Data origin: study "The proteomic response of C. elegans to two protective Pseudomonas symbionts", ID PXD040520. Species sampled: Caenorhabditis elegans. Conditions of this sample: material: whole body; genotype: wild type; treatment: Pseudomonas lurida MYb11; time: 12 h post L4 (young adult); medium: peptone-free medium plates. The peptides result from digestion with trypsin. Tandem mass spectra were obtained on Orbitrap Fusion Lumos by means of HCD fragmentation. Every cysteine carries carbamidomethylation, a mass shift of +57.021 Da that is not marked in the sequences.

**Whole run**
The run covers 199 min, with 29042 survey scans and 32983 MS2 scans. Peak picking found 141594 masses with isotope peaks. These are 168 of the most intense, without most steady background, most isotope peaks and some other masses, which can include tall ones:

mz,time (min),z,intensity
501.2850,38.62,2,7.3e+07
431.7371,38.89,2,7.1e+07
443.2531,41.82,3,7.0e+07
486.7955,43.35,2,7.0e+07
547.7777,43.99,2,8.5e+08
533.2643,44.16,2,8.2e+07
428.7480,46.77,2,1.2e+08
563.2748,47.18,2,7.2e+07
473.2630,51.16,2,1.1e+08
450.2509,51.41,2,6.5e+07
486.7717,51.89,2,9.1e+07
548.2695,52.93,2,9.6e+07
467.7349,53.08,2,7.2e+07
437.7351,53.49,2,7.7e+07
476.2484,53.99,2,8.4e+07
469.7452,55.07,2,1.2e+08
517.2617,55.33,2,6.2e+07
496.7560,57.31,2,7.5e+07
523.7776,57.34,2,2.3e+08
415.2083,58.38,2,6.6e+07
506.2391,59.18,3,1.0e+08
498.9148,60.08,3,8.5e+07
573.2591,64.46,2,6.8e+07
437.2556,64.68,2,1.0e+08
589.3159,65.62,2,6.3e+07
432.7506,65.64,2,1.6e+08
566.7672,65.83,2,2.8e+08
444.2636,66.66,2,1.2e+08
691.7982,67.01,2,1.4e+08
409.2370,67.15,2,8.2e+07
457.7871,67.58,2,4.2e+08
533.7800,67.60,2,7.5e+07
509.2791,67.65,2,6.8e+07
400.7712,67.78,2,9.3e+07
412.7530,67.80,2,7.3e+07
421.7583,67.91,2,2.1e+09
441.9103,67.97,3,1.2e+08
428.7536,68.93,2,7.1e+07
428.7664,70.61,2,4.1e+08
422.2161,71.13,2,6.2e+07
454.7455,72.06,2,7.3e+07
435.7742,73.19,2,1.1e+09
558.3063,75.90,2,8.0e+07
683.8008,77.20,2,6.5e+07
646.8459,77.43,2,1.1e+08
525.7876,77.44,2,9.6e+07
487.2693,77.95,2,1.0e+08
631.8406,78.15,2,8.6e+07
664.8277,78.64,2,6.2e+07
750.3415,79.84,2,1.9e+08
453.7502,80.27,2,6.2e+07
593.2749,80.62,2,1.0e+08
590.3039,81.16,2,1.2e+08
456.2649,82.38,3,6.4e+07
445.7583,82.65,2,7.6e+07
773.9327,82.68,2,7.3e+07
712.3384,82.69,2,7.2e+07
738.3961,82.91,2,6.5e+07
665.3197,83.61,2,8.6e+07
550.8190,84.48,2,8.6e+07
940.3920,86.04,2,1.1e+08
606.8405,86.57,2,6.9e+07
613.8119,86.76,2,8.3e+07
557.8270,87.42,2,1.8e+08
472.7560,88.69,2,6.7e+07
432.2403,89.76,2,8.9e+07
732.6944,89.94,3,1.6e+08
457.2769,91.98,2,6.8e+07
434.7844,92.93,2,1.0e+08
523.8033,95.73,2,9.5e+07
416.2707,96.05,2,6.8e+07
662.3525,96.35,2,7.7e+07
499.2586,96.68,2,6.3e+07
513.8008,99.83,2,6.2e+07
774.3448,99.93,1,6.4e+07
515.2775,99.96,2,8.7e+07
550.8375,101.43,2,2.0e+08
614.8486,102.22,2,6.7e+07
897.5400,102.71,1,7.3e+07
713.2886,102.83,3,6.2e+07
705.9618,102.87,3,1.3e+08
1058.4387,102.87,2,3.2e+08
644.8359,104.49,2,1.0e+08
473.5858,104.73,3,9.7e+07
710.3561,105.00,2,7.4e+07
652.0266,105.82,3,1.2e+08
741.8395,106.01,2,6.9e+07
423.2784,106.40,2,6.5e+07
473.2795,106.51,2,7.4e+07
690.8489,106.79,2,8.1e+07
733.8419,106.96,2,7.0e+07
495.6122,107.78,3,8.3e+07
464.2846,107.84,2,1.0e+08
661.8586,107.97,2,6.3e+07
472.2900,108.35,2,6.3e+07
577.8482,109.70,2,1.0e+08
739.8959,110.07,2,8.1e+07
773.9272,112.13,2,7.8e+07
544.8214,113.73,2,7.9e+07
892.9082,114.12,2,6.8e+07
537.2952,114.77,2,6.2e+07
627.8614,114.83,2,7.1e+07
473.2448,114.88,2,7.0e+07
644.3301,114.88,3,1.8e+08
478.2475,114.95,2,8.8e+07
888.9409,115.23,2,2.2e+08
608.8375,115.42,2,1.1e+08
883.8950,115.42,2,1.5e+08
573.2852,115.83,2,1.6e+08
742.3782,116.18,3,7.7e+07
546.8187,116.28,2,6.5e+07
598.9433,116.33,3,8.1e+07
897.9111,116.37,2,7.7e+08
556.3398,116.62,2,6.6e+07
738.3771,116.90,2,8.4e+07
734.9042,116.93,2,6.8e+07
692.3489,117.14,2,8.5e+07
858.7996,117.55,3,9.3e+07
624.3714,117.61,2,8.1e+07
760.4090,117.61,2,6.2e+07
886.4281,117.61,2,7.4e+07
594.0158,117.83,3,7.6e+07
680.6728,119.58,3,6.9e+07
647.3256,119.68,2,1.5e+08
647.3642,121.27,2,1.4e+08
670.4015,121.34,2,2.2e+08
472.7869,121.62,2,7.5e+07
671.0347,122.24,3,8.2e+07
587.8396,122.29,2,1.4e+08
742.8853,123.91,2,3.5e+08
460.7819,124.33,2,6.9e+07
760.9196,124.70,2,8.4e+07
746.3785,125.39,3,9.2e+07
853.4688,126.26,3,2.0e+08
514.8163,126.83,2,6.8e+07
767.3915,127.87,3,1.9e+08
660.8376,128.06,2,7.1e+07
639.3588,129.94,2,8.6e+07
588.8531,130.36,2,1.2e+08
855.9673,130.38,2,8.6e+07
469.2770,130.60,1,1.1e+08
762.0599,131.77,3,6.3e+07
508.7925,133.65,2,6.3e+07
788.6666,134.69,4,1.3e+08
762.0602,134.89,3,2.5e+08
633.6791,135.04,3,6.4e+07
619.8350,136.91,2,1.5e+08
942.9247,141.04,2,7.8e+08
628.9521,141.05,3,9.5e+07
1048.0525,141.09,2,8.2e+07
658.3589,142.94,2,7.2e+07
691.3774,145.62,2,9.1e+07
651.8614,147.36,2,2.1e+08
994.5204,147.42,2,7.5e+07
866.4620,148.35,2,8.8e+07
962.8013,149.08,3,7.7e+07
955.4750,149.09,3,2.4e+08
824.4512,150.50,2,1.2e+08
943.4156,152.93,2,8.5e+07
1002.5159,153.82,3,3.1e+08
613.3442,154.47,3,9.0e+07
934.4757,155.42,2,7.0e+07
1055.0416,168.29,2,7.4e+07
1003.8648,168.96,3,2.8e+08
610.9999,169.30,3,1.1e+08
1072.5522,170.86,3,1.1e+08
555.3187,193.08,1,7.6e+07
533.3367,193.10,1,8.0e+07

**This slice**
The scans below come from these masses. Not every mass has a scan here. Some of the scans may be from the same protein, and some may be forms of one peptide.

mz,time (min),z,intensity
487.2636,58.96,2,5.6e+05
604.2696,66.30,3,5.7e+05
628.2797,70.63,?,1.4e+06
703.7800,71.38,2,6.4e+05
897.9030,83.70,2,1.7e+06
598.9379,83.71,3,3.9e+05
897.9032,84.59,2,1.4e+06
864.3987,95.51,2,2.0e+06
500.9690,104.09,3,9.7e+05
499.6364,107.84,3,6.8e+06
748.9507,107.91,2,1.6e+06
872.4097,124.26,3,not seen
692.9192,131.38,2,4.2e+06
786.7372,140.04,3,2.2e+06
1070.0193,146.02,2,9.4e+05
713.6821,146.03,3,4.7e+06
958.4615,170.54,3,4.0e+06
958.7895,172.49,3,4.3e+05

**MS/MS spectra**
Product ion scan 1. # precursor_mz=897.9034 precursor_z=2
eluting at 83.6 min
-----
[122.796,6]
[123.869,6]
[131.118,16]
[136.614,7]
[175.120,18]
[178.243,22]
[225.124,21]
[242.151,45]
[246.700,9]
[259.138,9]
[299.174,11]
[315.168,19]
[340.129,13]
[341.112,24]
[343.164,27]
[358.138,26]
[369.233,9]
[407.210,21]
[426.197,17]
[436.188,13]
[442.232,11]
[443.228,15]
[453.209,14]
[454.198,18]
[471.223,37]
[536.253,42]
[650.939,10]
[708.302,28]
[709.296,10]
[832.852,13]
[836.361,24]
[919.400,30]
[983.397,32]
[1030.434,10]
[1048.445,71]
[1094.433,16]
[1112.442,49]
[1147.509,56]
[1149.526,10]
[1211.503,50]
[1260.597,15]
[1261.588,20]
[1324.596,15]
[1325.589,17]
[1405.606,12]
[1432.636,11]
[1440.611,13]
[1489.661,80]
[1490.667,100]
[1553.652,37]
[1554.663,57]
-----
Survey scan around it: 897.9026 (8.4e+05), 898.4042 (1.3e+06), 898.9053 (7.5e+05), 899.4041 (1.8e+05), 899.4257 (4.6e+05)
Labelled peaks: 1490.667 (y14-CH4SO M+1) | 1489.661 (y14-CH4SO) | 1048.445 (y9-CH4SO) | 1147.509 (y10-CH4SO) | 1211.503 (y10) | 1112.442 (y9) | 242.151 (b2) | 536.253 (y4) | 471.223 (b5) | 983.397 (y8) | 919.400 (y8-CH4SO) | 708.302 (y6) | 343.164 (int. GGDI) | 358.138 (int. QGGD) | 836.361 (y7) | 407.210 (y3) | 225.124 (b2-NH3) | 454.198 (b5-NH3) | 175.120 (y1) | 1325.589 (y11 M+1) | 1094.433 (y9-H2O) | 1260.597 (y11-CH4SO) | 1324.596 (y11) | 443.228 (a5) | 453.209 (b5-H2O) | 832.852 (y15-NH3^2) | 1432.636 (y13-CH4SO) | 299.174 (b3) | 259.138 (y2-NH3)
Interpretation: IQGGDIVEM[+15.9949]QGDEMTR
Chance of being right: 0.99
From: Isocitrate dehydrogenase [NADP] (idh-1, H9G2T4)

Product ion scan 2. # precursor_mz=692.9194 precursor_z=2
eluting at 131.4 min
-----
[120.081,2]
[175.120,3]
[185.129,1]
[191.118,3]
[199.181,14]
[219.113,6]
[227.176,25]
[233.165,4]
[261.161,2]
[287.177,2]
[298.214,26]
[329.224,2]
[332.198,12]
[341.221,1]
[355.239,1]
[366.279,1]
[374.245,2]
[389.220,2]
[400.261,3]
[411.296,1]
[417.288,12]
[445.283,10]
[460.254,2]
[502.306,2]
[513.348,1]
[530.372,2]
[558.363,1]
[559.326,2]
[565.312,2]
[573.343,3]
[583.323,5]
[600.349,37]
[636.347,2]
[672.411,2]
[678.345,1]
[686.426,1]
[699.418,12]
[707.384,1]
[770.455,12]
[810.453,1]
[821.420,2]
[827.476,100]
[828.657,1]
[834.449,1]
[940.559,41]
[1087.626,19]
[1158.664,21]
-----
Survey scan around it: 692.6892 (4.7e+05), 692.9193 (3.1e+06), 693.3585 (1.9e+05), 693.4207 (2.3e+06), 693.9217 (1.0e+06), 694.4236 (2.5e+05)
Labelled peaks: 827.476 (y8) | 940.559 (y9) | 600.349 (y5) | 298.214 (b3) | 227.176 (b2) | 1158.664 (y11) | 1087.626 (y10) | 199.181 (a2) | 332.198 (int. LAF) | 770.455 (y7) | 417.288 (a4) | 699.418 (y6) | 445.283 (b4) | 219.113 (int. AF) | 583.323 (y5-NH3) | 233.165 (int. FI-CO) | 175.120 (y1) | 191.118 (int. AF-CO) | 120.081 (F immonium) | 261.161 (int. FI) | 389.220 (int. AFIG) | 530.372 (a5) | 558.363 (b5) | 686.426 (b7) | 341.221 (int. IGAV) | 185.129 (int. LA) | 810.453 (y8-NH3)
Interpretation: LLAFIGAVPQTVR
Chance of being right: 0.99
From: Probable glycylpeptide N-tetradecanoyltransferase (nmt-1, P46548)

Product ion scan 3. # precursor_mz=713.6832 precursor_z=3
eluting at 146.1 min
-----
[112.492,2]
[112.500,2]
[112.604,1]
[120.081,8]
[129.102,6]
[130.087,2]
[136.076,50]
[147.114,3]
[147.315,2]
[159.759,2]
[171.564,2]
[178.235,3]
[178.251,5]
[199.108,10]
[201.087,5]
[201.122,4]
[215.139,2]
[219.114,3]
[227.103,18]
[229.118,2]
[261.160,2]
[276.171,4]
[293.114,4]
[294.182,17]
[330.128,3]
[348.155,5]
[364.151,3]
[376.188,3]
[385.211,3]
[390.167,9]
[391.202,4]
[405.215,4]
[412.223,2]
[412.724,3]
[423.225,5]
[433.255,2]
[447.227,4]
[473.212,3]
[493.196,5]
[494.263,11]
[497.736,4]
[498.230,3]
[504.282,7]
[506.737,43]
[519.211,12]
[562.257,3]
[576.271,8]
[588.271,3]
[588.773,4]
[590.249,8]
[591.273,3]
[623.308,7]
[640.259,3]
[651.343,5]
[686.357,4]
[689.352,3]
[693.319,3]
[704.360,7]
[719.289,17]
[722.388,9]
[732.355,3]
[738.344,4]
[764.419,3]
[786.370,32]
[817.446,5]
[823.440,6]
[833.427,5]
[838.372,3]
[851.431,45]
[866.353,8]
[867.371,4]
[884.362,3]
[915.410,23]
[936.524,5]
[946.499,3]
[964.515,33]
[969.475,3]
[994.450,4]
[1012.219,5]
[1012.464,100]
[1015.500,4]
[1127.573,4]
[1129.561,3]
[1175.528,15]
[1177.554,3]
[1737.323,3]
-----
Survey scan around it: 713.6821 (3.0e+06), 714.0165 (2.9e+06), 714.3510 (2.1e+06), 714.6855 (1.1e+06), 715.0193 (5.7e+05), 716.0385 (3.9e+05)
Labelled peaks: 1012.464 (y8) | 136.076 (Y immonium) | 851.431 (b7) | 506.737 (y8^2) | 964.515 (b8) | 786.370 (y6) | 915.410 (y7) | 227.103 (int. PE) | 294.182 (y2) | 719.289 (int. PEYEAE) | 1175.528 (y9) | 519.211 (int. PEYE) | 494.263 (y4) | 199.108 (int. PE-CO) | 390.167 (int. YPE) | 722.388 (b6) | 590.249 (int. PEYEA) | 120.081 (F immonium) | 623.308 (y5) | 504.282 (b4) | 823.440 (a7) | 129.102 (y1-H2O) | 348.155 (int. FAE) | 651.343 (b5) | 493.196 (int. EYEA) | 936.524 (a8) | 833.427 (b7-H2O) | 201.087 (int. AE) | 423.225 (y3) | 405.215 (y3-H2O) | 994.450 (y8-H2O) | 447.227 (int. DIFA) | 1127.573 (b9) | 497.736 (y8-H2O^2) | 391.202 (b3) | 293.114 (int. EY) | 201.122 (int. DI-CO) | 276.171 (b2) | 364.151 (int. YEA) | 376.188 (int. DIF) | 147.114 (y1) | 946.499 (b8-H2O) | 330.128 (int. EAE) | 219.114 (int. FA) | 588.271 (y9^2) | 229.118 (int. DI) | 261.160 (int. IF) | 130.087 (y1-NH3)
Interpretation: FKDIFAEIYPEYEAEFK
Chance of being right: 0.99
From: Isocitrate dehydrogenase [NADP] (idh-1, H9G2T4)

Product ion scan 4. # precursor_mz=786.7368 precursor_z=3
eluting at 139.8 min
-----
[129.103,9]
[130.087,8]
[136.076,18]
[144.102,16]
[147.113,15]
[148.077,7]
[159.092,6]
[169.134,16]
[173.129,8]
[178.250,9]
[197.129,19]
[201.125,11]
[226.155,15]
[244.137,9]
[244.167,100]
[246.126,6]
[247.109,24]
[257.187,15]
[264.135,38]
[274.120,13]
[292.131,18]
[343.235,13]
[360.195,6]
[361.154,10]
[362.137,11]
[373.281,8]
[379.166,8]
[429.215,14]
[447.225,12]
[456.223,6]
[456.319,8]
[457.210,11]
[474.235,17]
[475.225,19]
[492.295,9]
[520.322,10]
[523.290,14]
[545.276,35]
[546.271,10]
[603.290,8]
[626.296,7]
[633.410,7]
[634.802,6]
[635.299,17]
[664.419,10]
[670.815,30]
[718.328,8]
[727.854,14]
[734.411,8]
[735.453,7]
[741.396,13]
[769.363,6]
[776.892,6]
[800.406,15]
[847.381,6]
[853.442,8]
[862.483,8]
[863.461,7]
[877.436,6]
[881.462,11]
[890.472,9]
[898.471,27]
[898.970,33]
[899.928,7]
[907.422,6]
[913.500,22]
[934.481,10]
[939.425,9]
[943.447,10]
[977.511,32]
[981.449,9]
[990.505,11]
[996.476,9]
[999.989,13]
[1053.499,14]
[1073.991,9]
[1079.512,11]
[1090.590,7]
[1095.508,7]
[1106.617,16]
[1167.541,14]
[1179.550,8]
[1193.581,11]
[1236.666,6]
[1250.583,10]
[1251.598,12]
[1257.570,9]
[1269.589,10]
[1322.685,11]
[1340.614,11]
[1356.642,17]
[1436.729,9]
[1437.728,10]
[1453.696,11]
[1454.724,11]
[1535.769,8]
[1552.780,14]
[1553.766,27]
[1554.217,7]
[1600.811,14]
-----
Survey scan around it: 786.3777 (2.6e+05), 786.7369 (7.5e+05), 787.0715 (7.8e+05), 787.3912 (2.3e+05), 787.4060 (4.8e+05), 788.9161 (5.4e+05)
Labelled peaks: 244.167 (y2) | 264.135 (a2) | 545.276 (b5-H2O) | 898.970 (y16^2 M+1) | 898.471 (y16^2) | 475.225 (b4-NH3) | 136.076 (Y immonium) | 292.131 (b2) | 474.235 (b4-H2O) | 1106.617 (y10) | 800.406 (y14^2) | 147.113 (y1) | 226.155 (y2-H2O) | 343.235 (y3) | 274.120 (b2-H2O) | 999.989 (b18-NH3^2) | 741.396 (b7-H2O) | 362.137 (b3-NH3) | 1322.685 (y12) | 664.419 (y6) | 1437.728 (y13 M+1) | 943.447 (b17-NH3^2) | 361.154 (b3-H2O) | 129.103 (y1-H2O) | 1436.729 (y13) | 379.166 (b3) | 456.319 (y4) | 130.087 (y1-NH3) | 735.453 (y7) | 907.422 (b16-H2O^2) | 360.195 (int. PVY)
Interpretation: QYSLAPVYNSEEELAHALVPK
Chance of being right: 0.99
From: Probable glycylpeptide N-tetradecanoyltransferase (nmt-1, P46548)

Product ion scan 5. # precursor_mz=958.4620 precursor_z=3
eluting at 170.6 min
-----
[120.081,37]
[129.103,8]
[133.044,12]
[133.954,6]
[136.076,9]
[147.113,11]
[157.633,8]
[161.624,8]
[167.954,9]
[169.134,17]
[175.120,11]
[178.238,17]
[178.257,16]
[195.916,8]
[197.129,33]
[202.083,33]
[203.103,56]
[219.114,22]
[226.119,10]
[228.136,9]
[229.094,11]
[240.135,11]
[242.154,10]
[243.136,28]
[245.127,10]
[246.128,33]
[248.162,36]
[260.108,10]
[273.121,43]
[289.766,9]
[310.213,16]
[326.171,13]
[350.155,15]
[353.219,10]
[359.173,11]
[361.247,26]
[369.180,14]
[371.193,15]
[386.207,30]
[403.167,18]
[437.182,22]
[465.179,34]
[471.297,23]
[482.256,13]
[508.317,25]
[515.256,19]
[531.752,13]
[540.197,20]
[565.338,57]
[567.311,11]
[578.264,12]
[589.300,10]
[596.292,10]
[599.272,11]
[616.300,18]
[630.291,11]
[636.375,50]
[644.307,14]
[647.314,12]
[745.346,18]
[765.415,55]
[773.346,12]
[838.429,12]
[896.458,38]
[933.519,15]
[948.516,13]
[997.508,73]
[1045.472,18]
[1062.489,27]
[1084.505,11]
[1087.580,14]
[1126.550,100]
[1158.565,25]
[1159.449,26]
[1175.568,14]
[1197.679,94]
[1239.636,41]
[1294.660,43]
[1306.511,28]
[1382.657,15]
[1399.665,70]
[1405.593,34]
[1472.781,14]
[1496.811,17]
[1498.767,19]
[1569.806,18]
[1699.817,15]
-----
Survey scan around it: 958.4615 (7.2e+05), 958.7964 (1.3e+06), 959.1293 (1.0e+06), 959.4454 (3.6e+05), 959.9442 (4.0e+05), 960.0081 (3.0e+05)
Labelled peaks: 1126.550 (y10) | 997.508 (y9) | 1399.665 (y12) | 565.338 (y5) | 765.415 (y7) | 636.375 (y6) | 273.121 (b3) | 1239.636 (y11) | 896.458 (y8) | 120.081 (F immonium) | 248.162 (y2) | 202.083 (b2) | 386.207 (b4) | 243.136 (int. LE) | 1062.489 (b10) | 361.247 (y3) | 508.317 (y4) | 219.114 (int. FA) | 1045.472 (b10-NH3) | 616.300 (b6) | 403.167 (int. CIE) | 369.180 (b4-NH3) | 1175.568 (b11) | 133.044 (C(cam) immonium) | 147.113 (y1) | 599.272 (b6-NH3) | 229.094 (int. NN) | 260.108 (int. VC) | 245.127 (a3) | 228.136 (int. NL) | 129.103 (y1-H2O)
Interpretation: NSALETFANNLEAVCIETMEAGFLTK
Chance of being right: 0.99
From: Isocitrate dehydrogenase [NADP] (idh-1, H9G2T4)

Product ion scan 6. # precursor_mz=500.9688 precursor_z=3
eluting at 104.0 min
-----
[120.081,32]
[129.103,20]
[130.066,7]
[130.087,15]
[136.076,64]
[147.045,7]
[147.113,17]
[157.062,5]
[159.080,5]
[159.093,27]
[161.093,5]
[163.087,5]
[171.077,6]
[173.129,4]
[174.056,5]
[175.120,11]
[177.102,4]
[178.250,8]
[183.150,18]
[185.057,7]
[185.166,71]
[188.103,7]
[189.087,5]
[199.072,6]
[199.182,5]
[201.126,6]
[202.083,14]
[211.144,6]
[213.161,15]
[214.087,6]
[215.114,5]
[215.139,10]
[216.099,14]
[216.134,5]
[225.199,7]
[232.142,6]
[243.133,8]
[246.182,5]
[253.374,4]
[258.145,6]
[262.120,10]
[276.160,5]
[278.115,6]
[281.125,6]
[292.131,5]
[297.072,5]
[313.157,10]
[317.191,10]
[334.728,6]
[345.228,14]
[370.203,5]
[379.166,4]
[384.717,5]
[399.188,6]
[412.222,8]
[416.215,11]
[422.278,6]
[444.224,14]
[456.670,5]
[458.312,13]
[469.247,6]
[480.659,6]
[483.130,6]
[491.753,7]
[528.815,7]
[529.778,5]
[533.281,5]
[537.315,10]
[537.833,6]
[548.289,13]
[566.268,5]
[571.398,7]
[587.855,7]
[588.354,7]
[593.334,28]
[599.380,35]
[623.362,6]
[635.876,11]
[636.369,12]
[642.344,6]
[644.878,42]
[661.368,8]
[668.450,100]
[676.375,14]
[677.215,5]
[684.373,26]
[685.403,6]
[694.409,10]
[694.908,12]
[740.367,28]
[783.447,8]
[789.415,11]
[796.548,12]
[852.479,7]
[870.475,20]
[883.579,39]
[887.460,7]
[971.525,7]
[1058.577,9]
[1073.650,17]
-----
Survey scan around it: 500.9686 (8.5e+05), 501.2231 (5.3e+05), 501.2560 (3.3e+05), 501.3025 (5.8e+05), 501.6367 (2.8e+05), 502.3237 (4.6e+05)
Labelled peaks: 668.450 (y6) | 185.166 (a2) | 644.878 (y11^2) | 883.579 (y8) | 159.093 (W immonium) | 1073.650 (y9) | 213.161 (b2) | 345.228 (y3) | 458.312 (y4) | 636.369 (y11-NH3^2) | 796.548 (y7) | 694.908 (y12^2 M+1) | 175.120 (y1) | 635.876 (y11-H2O^2) | 694.409 (y12^2) | 528.815 (y9-NH3^2) | 571.398 (y5) | 588.354 (y10^2 M+1) | 587.855 (y10^2) | 232.142 (y2) | 685.403 (y12-H2O^2) | 334.728 (y6^2) | 215.114 (y2-NH3) | 379.166 (int. TW[+3.9949]S)
Interpretation: LVNTW[+3.9949]SKPIIIGR
Chance of being right: 0.90
From: Isocitrate dehydrogenase [NADP] (idh-1, H9G2T4)

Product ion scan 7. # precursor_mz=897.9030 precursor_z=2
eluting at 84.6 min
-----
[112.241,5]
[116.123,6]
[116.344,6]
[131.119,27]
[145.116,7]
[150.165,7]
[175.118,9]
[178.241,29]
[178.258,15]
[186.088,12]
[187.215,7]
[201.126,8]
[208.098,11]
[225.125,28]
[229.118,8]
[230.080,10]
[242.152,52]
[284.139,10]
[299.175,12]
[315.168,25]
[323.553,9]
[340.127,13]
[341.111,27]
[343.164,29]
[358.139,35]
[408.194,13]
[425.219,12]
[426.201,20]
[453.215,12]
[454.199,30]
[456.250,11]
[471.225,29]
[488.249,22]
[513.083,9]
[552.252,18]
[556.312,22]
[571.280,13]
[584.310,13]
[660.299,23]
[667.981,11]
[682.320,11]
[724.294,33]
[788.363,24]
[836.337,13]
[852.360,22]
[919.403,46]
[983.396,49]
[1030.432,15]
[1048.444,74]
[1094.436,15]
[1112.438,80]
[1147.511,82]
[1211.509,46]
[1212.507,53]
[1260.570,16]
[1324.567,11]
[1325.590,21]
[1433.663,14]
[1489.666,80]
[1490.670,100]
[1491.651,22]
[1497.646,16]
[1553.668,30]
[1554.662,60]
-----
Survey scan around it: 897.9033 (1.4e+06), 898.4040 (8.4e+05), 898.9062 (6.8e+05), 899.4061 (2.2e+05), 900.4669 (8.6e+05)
The same precursor as scan 1. A modification may sit on another residue here, which would move the fragments between the two sites. Recurring here: scan 1's b2, b3, b5, y1, y8, y9, y10 and y11.
Labelled peaks: 1490.670 (y14-CH4SO M+1) | 1147.511 (y10-CH4SO) | 1112.438 (y9) | 1489.666 (y14-CH4SO) | 1048.444 (y9-CH4SO) | 1212.507 (y10 M+1) | 242.152 (b2) | 983.396 (y8) | 1211.509 (y10) | 919.403 (y8-CH4SO) | 358.139 (int. QGGD) | 724.294 (y6) | 1553.668 (y14) | 454.199 (b5-NH3) | 471.225 (b5) | 343.164 (int. GGDI) | 225.125 (b2-NH3) | 788.363 (y7-CH4SO) | 660.299 (y6-CH4SO) | 852.360 (y7) | 556.312 (a6) | 488.249 (y4-CH4SO) | 552.252 (y4) | 1094.436 (y9-H2O) | 584.310 (b6) | 453.215 (b5-H2O) | 299.175 (b3) | 1324.567 (y11) | 230.080 (int. GGD) | 175.118 (y1)
Interpretation: IQGGDIVEMQGDEM[+15.9949]TR
Chance of being right: 0.99
From: Isocitrate dehydrogenase [NADP] (idh-1, H9G2T4)

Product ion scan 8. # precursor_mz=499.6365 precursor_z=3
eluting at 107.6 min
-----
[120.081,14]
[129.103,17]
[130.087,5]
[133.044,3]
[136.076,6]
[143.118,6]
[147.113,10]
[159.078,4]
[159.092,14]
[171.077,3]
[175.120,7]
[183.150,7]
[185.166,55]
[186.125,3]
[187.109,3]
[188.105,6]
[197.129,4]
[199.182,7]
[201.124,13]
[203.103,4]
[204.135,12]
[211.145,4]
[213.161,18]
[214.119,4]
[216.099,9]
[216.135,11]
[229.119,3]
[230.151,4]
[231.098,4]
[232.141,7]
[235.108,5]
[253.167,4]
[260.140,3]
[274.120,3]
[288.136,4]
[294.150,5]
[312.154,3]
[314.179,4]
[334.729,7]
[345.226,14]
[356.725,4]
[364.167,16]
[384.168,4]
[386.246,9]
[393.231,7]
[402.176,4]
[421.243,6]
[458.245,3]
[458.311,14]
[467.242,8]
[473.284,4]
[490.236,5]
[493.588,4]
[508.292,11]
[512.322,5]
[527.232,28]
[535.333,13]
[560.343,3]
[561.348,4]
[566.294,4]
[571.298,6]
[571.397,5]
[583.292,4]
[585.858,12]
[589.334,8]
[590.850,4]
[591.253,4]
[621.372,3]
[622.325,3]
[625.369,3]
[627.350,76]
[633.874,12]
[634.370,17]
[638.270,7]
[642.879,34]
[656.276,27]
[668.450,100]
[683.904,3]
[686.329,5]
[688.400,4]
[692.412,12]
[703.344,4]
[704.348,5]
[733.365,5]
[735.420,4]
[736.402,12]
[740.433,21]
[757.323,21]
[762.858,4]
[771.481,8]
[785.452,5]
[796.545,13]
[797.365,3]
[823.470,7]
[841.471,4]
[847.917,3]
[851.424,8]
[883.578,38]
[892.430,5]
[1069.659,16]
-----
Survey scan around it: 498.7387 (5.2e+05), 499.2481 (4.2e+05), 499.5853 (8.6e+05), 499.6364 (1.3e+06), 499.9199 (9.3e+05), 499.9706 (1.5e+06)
Relative to scan 6, this peptide measures about 4.00 Da lighter. Shared peaks include scan 6's y2, y3, y4, y5, y6, y6^2, y7 and y8. Moved by the same mass, divided by the ion's charge: scan 6's y9 to 1069.659, y10^2 to 585.858, y11^2 to 642.879, y12^2 to 692.412.
Labelled peaks: 668.450 (y6) | 185.166 (a2) | 883.578 (y8) | 642.879 (y11^2) | 213.161 (b2) | 634.370 (y11-NH3^2) | 1069.659 (y9) | 345.226 (y3) | 458.311 (y4) | 159.092 (W immonium) | 535.333 (y9^2) | 796.545 (y7) | 692.412 (y12^2) | 585.858 (y10^2) | 633.874 (y11-H2O^2) | 216.135 (int. SK) | 216.099 (int. NT) | 334.729 (y6^2) | 175.120 (y1) | 183.150 (int. PI-CO) | 232.141 (y2) | 188.105 (int. NT-CO) | 571.397 (y5) | 211.145 (int. PI) | 288.136 (int. TW) | 384.168 (int. NTW-H2O) | 214.119 (int. VN) | 402.176 (int. NTW) | 274.120 (int. WS) | 260.140 (int. TW-CO) | 683.904 (y12-NH3^2) | 186.125 (int. VN-CO)
Interpretation: LVNTWSKPIIIGR
Chance of being right: 0.99
From: Isocitrate dehydrogenase [NADP] (idh-1, H9G2T4)
Further peaks fit a co-eluting peptide: LRLEDLTEYCGK, charge 3, m/z 499.59; its peaks: 147.113 (y1) | 204.135 (y2) | 364.167 (y3) | 512.322 (b4) | 527.232 (y4) | 627.350 (b5) | 656.276 (y5) | 740.433 (b6) | 757.323 (y6)

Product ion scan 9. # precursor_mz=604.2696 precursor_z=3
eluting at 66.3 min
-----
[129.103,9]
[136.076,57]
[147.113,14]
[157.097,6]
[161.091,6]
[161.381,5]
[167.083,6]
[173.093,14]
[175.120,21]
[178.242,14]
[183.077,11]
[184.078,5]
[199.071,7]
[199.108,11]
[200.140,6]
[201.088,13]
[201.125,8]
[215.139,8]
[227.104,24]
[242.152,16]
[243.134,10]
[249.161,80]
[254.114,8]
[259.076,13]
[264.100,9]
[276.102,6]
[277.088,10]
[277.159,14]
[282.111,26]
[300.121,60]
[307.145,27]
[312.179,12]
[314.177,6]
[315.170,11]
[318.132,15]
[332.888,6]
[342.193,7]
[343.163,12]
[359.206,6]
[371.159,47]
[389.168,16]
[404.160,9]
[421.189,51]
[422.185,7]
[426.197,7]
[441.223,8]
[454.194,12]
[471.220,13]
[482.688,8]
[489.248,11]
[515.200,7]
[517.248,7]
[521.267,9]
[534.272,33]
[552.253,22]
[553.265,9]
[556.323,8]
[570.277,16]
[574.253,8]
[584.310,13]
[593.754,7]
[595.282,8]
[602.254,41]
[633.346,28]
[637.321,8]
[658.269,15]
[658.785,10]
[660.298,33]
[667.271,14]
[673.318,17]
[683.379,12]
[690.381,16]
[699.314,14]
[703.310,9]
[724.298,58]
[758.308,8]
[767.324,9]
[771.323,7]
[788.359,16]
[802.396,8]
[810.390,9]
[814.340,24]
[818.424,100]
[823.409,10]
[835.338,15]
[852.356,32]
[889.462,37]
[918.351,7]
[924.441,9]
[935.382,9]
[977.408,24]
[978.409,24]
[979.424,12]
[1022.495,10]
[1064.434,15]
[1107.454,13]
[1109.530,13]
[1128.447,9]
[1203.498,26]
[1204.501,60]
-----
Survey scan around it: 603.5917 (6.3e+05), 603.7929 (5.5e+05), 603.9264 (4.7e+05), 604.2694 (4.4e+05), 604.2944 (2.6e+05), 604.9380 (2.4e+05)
Relative to scan 1, the neutral mass is about 15.99 Da heavier. The peaks in common include scan 1's b2, b5 and y1. Shifted by that mass: that scan's y4 to 552.253, y6 to 724.298, y7 to 852.356, y9 to 1128.447.
Labelled peaks: 724.298 (y6) | 660.298 (y6-CH4SO) | 852.356 (y7) | 552.253 (y4) | 175.120 (y1) | 242.152 (b2) | 788.359 (y7-CH4SO) | 835.338 (y7-NH3) | 1064.434 (y9-CH4SO) | 667.271 (y5) | 584.310 (b6) | 471.220 (b5) | 683.379 (b7) | 454.194 (b5-NH3) | 1128.447 (y9) | 359.206 (y3-CH4SO)
Interpretation: IQGGDIVEM[+15.9949]QGDEM[+15.9949]TR
Chance of being right: 0.90
From: Isocitrate dehydrogenase [NADP] (idh-1, H9G2T4)
Further peaks fit a co-eluting peptide: YLEAEPEYDEEEHR, charge 3, m/z 603.59; its peaks: 277.159 (b2) | 312.179 (y2) | 441.223 (y3) | 699.314 (y5) | 814.340 (y6) | 977.408 (y7) | 1203.498 (y9)

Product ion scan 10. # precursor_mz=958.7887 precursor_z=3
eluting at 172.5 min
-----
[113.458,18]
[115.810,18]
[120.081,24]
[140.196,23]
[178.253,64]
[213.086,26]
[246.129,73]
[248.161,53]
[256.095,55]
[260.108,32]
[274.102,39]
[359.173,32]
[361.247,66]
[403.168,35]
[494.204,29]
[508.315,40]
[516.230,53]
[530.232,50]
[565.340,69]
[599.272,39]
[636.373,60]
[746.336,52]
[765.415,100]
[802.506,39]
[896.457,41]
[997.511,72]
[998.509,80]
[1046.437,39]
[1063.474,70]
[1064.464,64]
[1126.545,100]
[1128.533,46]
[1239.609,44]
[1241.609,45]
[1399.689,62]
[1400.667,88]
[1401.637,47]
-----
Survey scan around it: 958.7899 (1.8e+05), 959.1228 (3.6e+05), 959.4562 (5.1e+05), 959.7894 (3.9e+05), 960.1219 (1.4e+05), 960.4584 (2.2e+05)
Against scan 5, the neutral mass is about 0.98 Da heavier. Recurring here: scan 5's y3, y4, y5, y6, y7, y8, y9 and y10. Shifted by that mass: that scan's b3 to 274.102, b10 to 1063.474.
Labelled peaks: 1126.545 (y10) | 765.415 (y7) | 998.509 (y9 M+1) | 997.511 (y9) | 1063.474 (b10) | 565.340 (y5) | 361.247 (y3) | 636.373 (y6) | 256.095 (b3-H2O) | 248.161 (y2) | 516.230 (b5) | 746.336 (b7-H2O) | 896.457 (y8) | 508.315 (y4) | 274.102 (b3) | 599.272 (b6-H2O) | 1046.437 (b10-NH3) | 403.168 (int. CIE) | 260.108 (int. VC) | 120.081 (F immonium)
Interpretation: N[+0.9840]SALETFANNLEAVCIETMEAGFLTK
Chance of being right: 0.98
From: Isocitrate dehydrogenase [NADP] (idh-1, H9G2T4)

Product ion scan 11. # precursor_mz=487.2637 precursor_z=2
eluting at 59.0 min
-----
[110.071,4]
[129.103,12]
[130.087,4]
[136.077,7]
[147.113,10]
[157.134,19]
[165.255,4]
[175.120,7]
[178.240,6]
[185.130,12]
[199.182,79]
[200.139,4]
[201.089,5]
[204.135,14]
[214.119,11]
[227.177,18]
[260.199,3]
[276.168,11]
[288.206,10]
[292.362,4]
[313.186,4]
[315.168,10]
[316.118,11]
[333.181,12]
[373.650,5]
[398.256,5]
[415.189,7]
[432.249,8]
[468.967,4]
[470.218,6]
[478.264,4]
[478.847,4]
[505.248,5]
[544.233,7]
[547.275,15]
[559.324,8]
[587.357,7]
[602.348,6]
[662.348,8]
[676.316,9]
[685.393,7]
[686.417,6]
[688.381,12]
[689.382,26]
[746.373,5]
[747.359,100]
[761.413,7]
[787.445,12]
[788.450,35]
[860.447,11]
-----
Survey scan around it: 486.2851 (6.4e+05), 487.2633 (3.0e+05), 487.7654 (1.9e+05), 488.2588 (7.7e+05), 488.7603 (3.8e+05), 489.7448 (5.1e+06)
Labelled peaks: 747.359 (y6) | 199.182 (a2) | 227.177 (b2) | 129.103 (y1-H2O) | 860.447 (y7) | 147.113 (y1) | 130.087 (y1-NH3) | 478.264 (precursor-H2O^2) | 260.199 (y2)
Interpretation: LIDEQDLK
Chance of being right: 0.50
Competing matches: IDVVDDGLK, probability 0.25
More than one sequence is compatible with the scan.
From: C2H2-type domain-containing protein (pqn-21, H2KZ82), if the peptide is right

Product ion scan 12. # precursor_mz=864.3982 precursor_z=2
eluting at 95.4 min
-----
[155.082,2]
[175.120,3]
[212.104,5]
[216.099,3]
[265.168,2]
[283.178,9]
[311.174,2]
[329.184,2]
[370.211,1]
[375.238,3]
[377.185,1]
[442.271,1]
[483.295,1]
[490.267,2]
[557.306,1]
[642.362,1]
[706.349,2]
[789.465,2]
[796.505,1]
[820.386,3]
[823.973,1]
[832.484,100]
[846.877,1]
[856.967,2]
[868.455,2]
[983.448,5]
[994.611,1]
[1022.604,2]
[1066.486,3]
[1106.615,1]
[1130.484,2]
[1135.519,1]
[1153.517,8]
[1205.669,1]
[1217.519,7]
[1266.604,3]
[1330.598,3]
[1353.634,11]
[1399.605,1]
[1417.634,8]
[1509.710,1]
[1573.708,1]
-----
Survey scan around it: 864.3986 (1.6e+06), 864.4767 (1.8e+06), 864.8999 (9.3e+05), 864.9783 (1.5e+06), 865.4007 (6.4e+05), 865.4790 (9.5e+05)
Labelled peaks: 1353.634 (y12-CH4SO) | 283.178 (a4) | 1417.634 (y12) | 1153.517 (y10-CH4SO) | 1217.519 (y10) | 983.448 (y8) | 212.104 (b3) | 1266.604 (y11-CH4SO) | 1066.486 (y9-CH4SO) | 175.120 (y1) | 375.238 (y3) | 820.386 (y7) | 1330.598 (y11) | 490.267 (y4) | 311.174 (b4) | 706.349 (y6) | 1130.484 (y9) | 155.082 (b2) | 1573.708 (y14)
Interpretation: GPGVSLSM[+15.9949]YNTDDSIR
Chance of being right: 0.99
From: Isocitrate dehydrogenase [NADP] (idh-1, H9G2T4)
Further peaks fit a co-eluting peptide: SQLLVVRPEM[+15.9949]PSSLR, charge 2, m/z 864.48; its peaks: 216.099 (b2) | 329.184 (b3) | 442.271 (b4) | 796.505 (b7) | 1022.604 (b9)

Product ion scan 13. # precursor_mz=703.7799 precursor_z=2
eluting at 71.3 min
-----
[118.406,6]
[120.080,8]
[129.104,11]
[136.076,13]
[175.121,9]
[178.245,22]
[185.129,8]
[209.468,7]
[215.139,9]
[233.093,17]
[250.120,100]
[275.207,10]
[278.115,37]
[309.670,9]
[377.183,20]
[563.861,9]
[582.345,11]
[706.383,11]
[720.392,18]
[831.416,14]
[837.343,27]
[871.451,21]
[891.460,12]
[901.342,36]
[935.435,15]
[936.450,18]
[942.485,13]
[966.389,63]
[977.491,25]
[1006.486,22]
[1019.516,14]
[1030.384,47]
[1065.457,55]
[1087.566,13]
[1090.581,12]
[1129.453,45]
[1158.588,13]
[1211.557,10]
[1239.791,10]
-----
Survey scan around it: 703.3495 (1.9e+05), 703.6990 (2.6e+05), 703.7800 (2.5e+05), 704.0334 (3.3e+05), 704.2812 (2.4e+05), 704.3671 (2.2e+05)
Labelled peaks: 250.120 (a2) | 966.389 (y8-CH4SO) | 1065.457 (y9-CH4SO) | 1030.384 (y8) | 1129.453 (y9) | 278.115 (b2) | 901.342 (y7) | 837.343 (y7-CH4SO) | 377.183 (b3) | 136.076 (Y immonium) | 175.121 (y1) | 120.080 (F immonium)
Interpretation: NYVEDDDSM[+15.9949]FR
Chance of being right: 0.90
From: Probable glycylpeptide N-tetradecanoyltransferase (nmt-1, P46548)
Further peaks fit a co-eluting peptide: KSEITFNAQLEQSTEQKK, charge 3, m/z 703.70; its peaks: 275.207 (y2) | 706.383 (b6) | 720.392 (y6) | 891.460 (b8) | 977.491 (y8) | 1019.516 (b9) | 1090.581 (y9)

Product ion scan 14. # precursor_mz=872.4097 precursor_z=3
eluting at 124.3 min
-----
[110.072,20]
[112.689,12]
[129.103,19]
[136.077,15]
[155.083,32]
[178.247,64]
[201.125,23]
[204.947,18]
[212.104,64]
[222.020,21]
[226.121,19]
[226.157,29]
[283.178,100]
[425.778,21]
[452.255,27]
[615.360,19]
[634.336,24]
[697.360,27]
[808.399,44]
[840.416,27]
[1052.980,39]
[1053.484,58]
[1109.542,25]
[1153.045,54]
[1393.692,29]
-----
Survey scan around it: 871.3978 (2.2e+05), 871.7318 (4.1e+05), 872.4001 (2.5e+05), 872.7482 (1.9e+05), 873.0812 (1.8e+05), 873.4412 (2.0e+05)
Labelled peaks: 212.104 (b3) | 1053.484 (y18^2 M+1) | 1153.045 (y20^2) | 1052.980 (y18^2) | 155.083 (b2) | 1393.692 (y12) | 697.360 (y12^2) | 452.255 (y4) | 1109.542 (y19^2) | 110.072 (H immonium) | 129.103 (y1-H2O) | 136.077 (Y immonium)
Interpretation: GPGVSLSMYNTDDSIRDFAHASFK
Chance of being right: 0.90
From: Isocitrate dehydrogenase [NADP] (idh-1, H9G2T4)

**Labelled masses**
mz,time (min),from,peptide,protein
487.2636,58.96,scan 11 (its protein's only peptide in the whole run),LIDEQDLK (only a guess),"pqn-21, if the peptide is right (rests on one peptide)"
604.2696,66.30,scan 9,IQGGDIVEM[+15.9949]QGDEM[+15.9949]TR,idh-1
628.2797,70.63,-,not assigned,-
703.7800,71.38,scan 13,NYVEDDDSM[+15.9949]FR,nmt-1
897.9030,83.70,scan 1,IQGGDIVEM[+15.9949]QGDEMTR,idh-1
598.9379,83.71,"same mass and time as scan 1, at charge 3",IQGGDIVEM[+15.9949]QGDEMTR,idh-1
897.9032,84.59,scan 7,IQGGDIVEMQGDEM[+15.9949]TR,idh-1
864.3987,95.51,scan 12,GPGVSLSM[+15.9949]YNTDDSIR,idh-1
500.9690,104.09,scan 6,LVNTW[+3.9949]SKPIIIGR,idh-1
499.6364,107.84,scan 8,LVNTWSKPIIIGR,idh-1
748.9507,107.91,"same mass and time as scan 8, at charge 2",LVNTWSKPIIIGR,idh-1
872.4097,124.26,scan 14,GPGVSLSMYNTDDSIRDFAHASFK,idh-1
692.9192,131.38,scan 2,LLAFIGAVPQTVR,nmt-1
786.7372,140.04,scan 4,QYSLAPVYNSEEELAHALVPK,nmt-1
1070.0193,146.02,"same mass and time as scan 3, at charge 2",FKDIFAEIYPEYEAEFK,idh-1
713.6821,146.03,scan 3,FKDIFAEIYPEYEAEFK,idh-1
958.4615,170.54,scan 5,NSALETFANNLEAVCIETMEAGFLTK,idh-1
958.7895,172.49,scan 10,N[+0.9840]SALETFANNLEAVCIETMEAGFLTK,idh-1

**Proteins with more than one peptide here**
- Scans 1, 3, 5, 6, 7, 8, 9, 10, 12 and 14: 6 peptides of Isocitrate dehydrogenase [NADP] (idh-1, H9G2T4). These scans cover residues 29-44, 144-156, 198-221, 246-262 and 371-396 of its 435 residues.
- Scans 2, 4 and 13: 3 peptides of Probable glycylpeptide N-tetradecanoyltransferase (nmt-1, P46548). These scans cover residues 132-142, 175-187 and 312-332 of its 450 residues.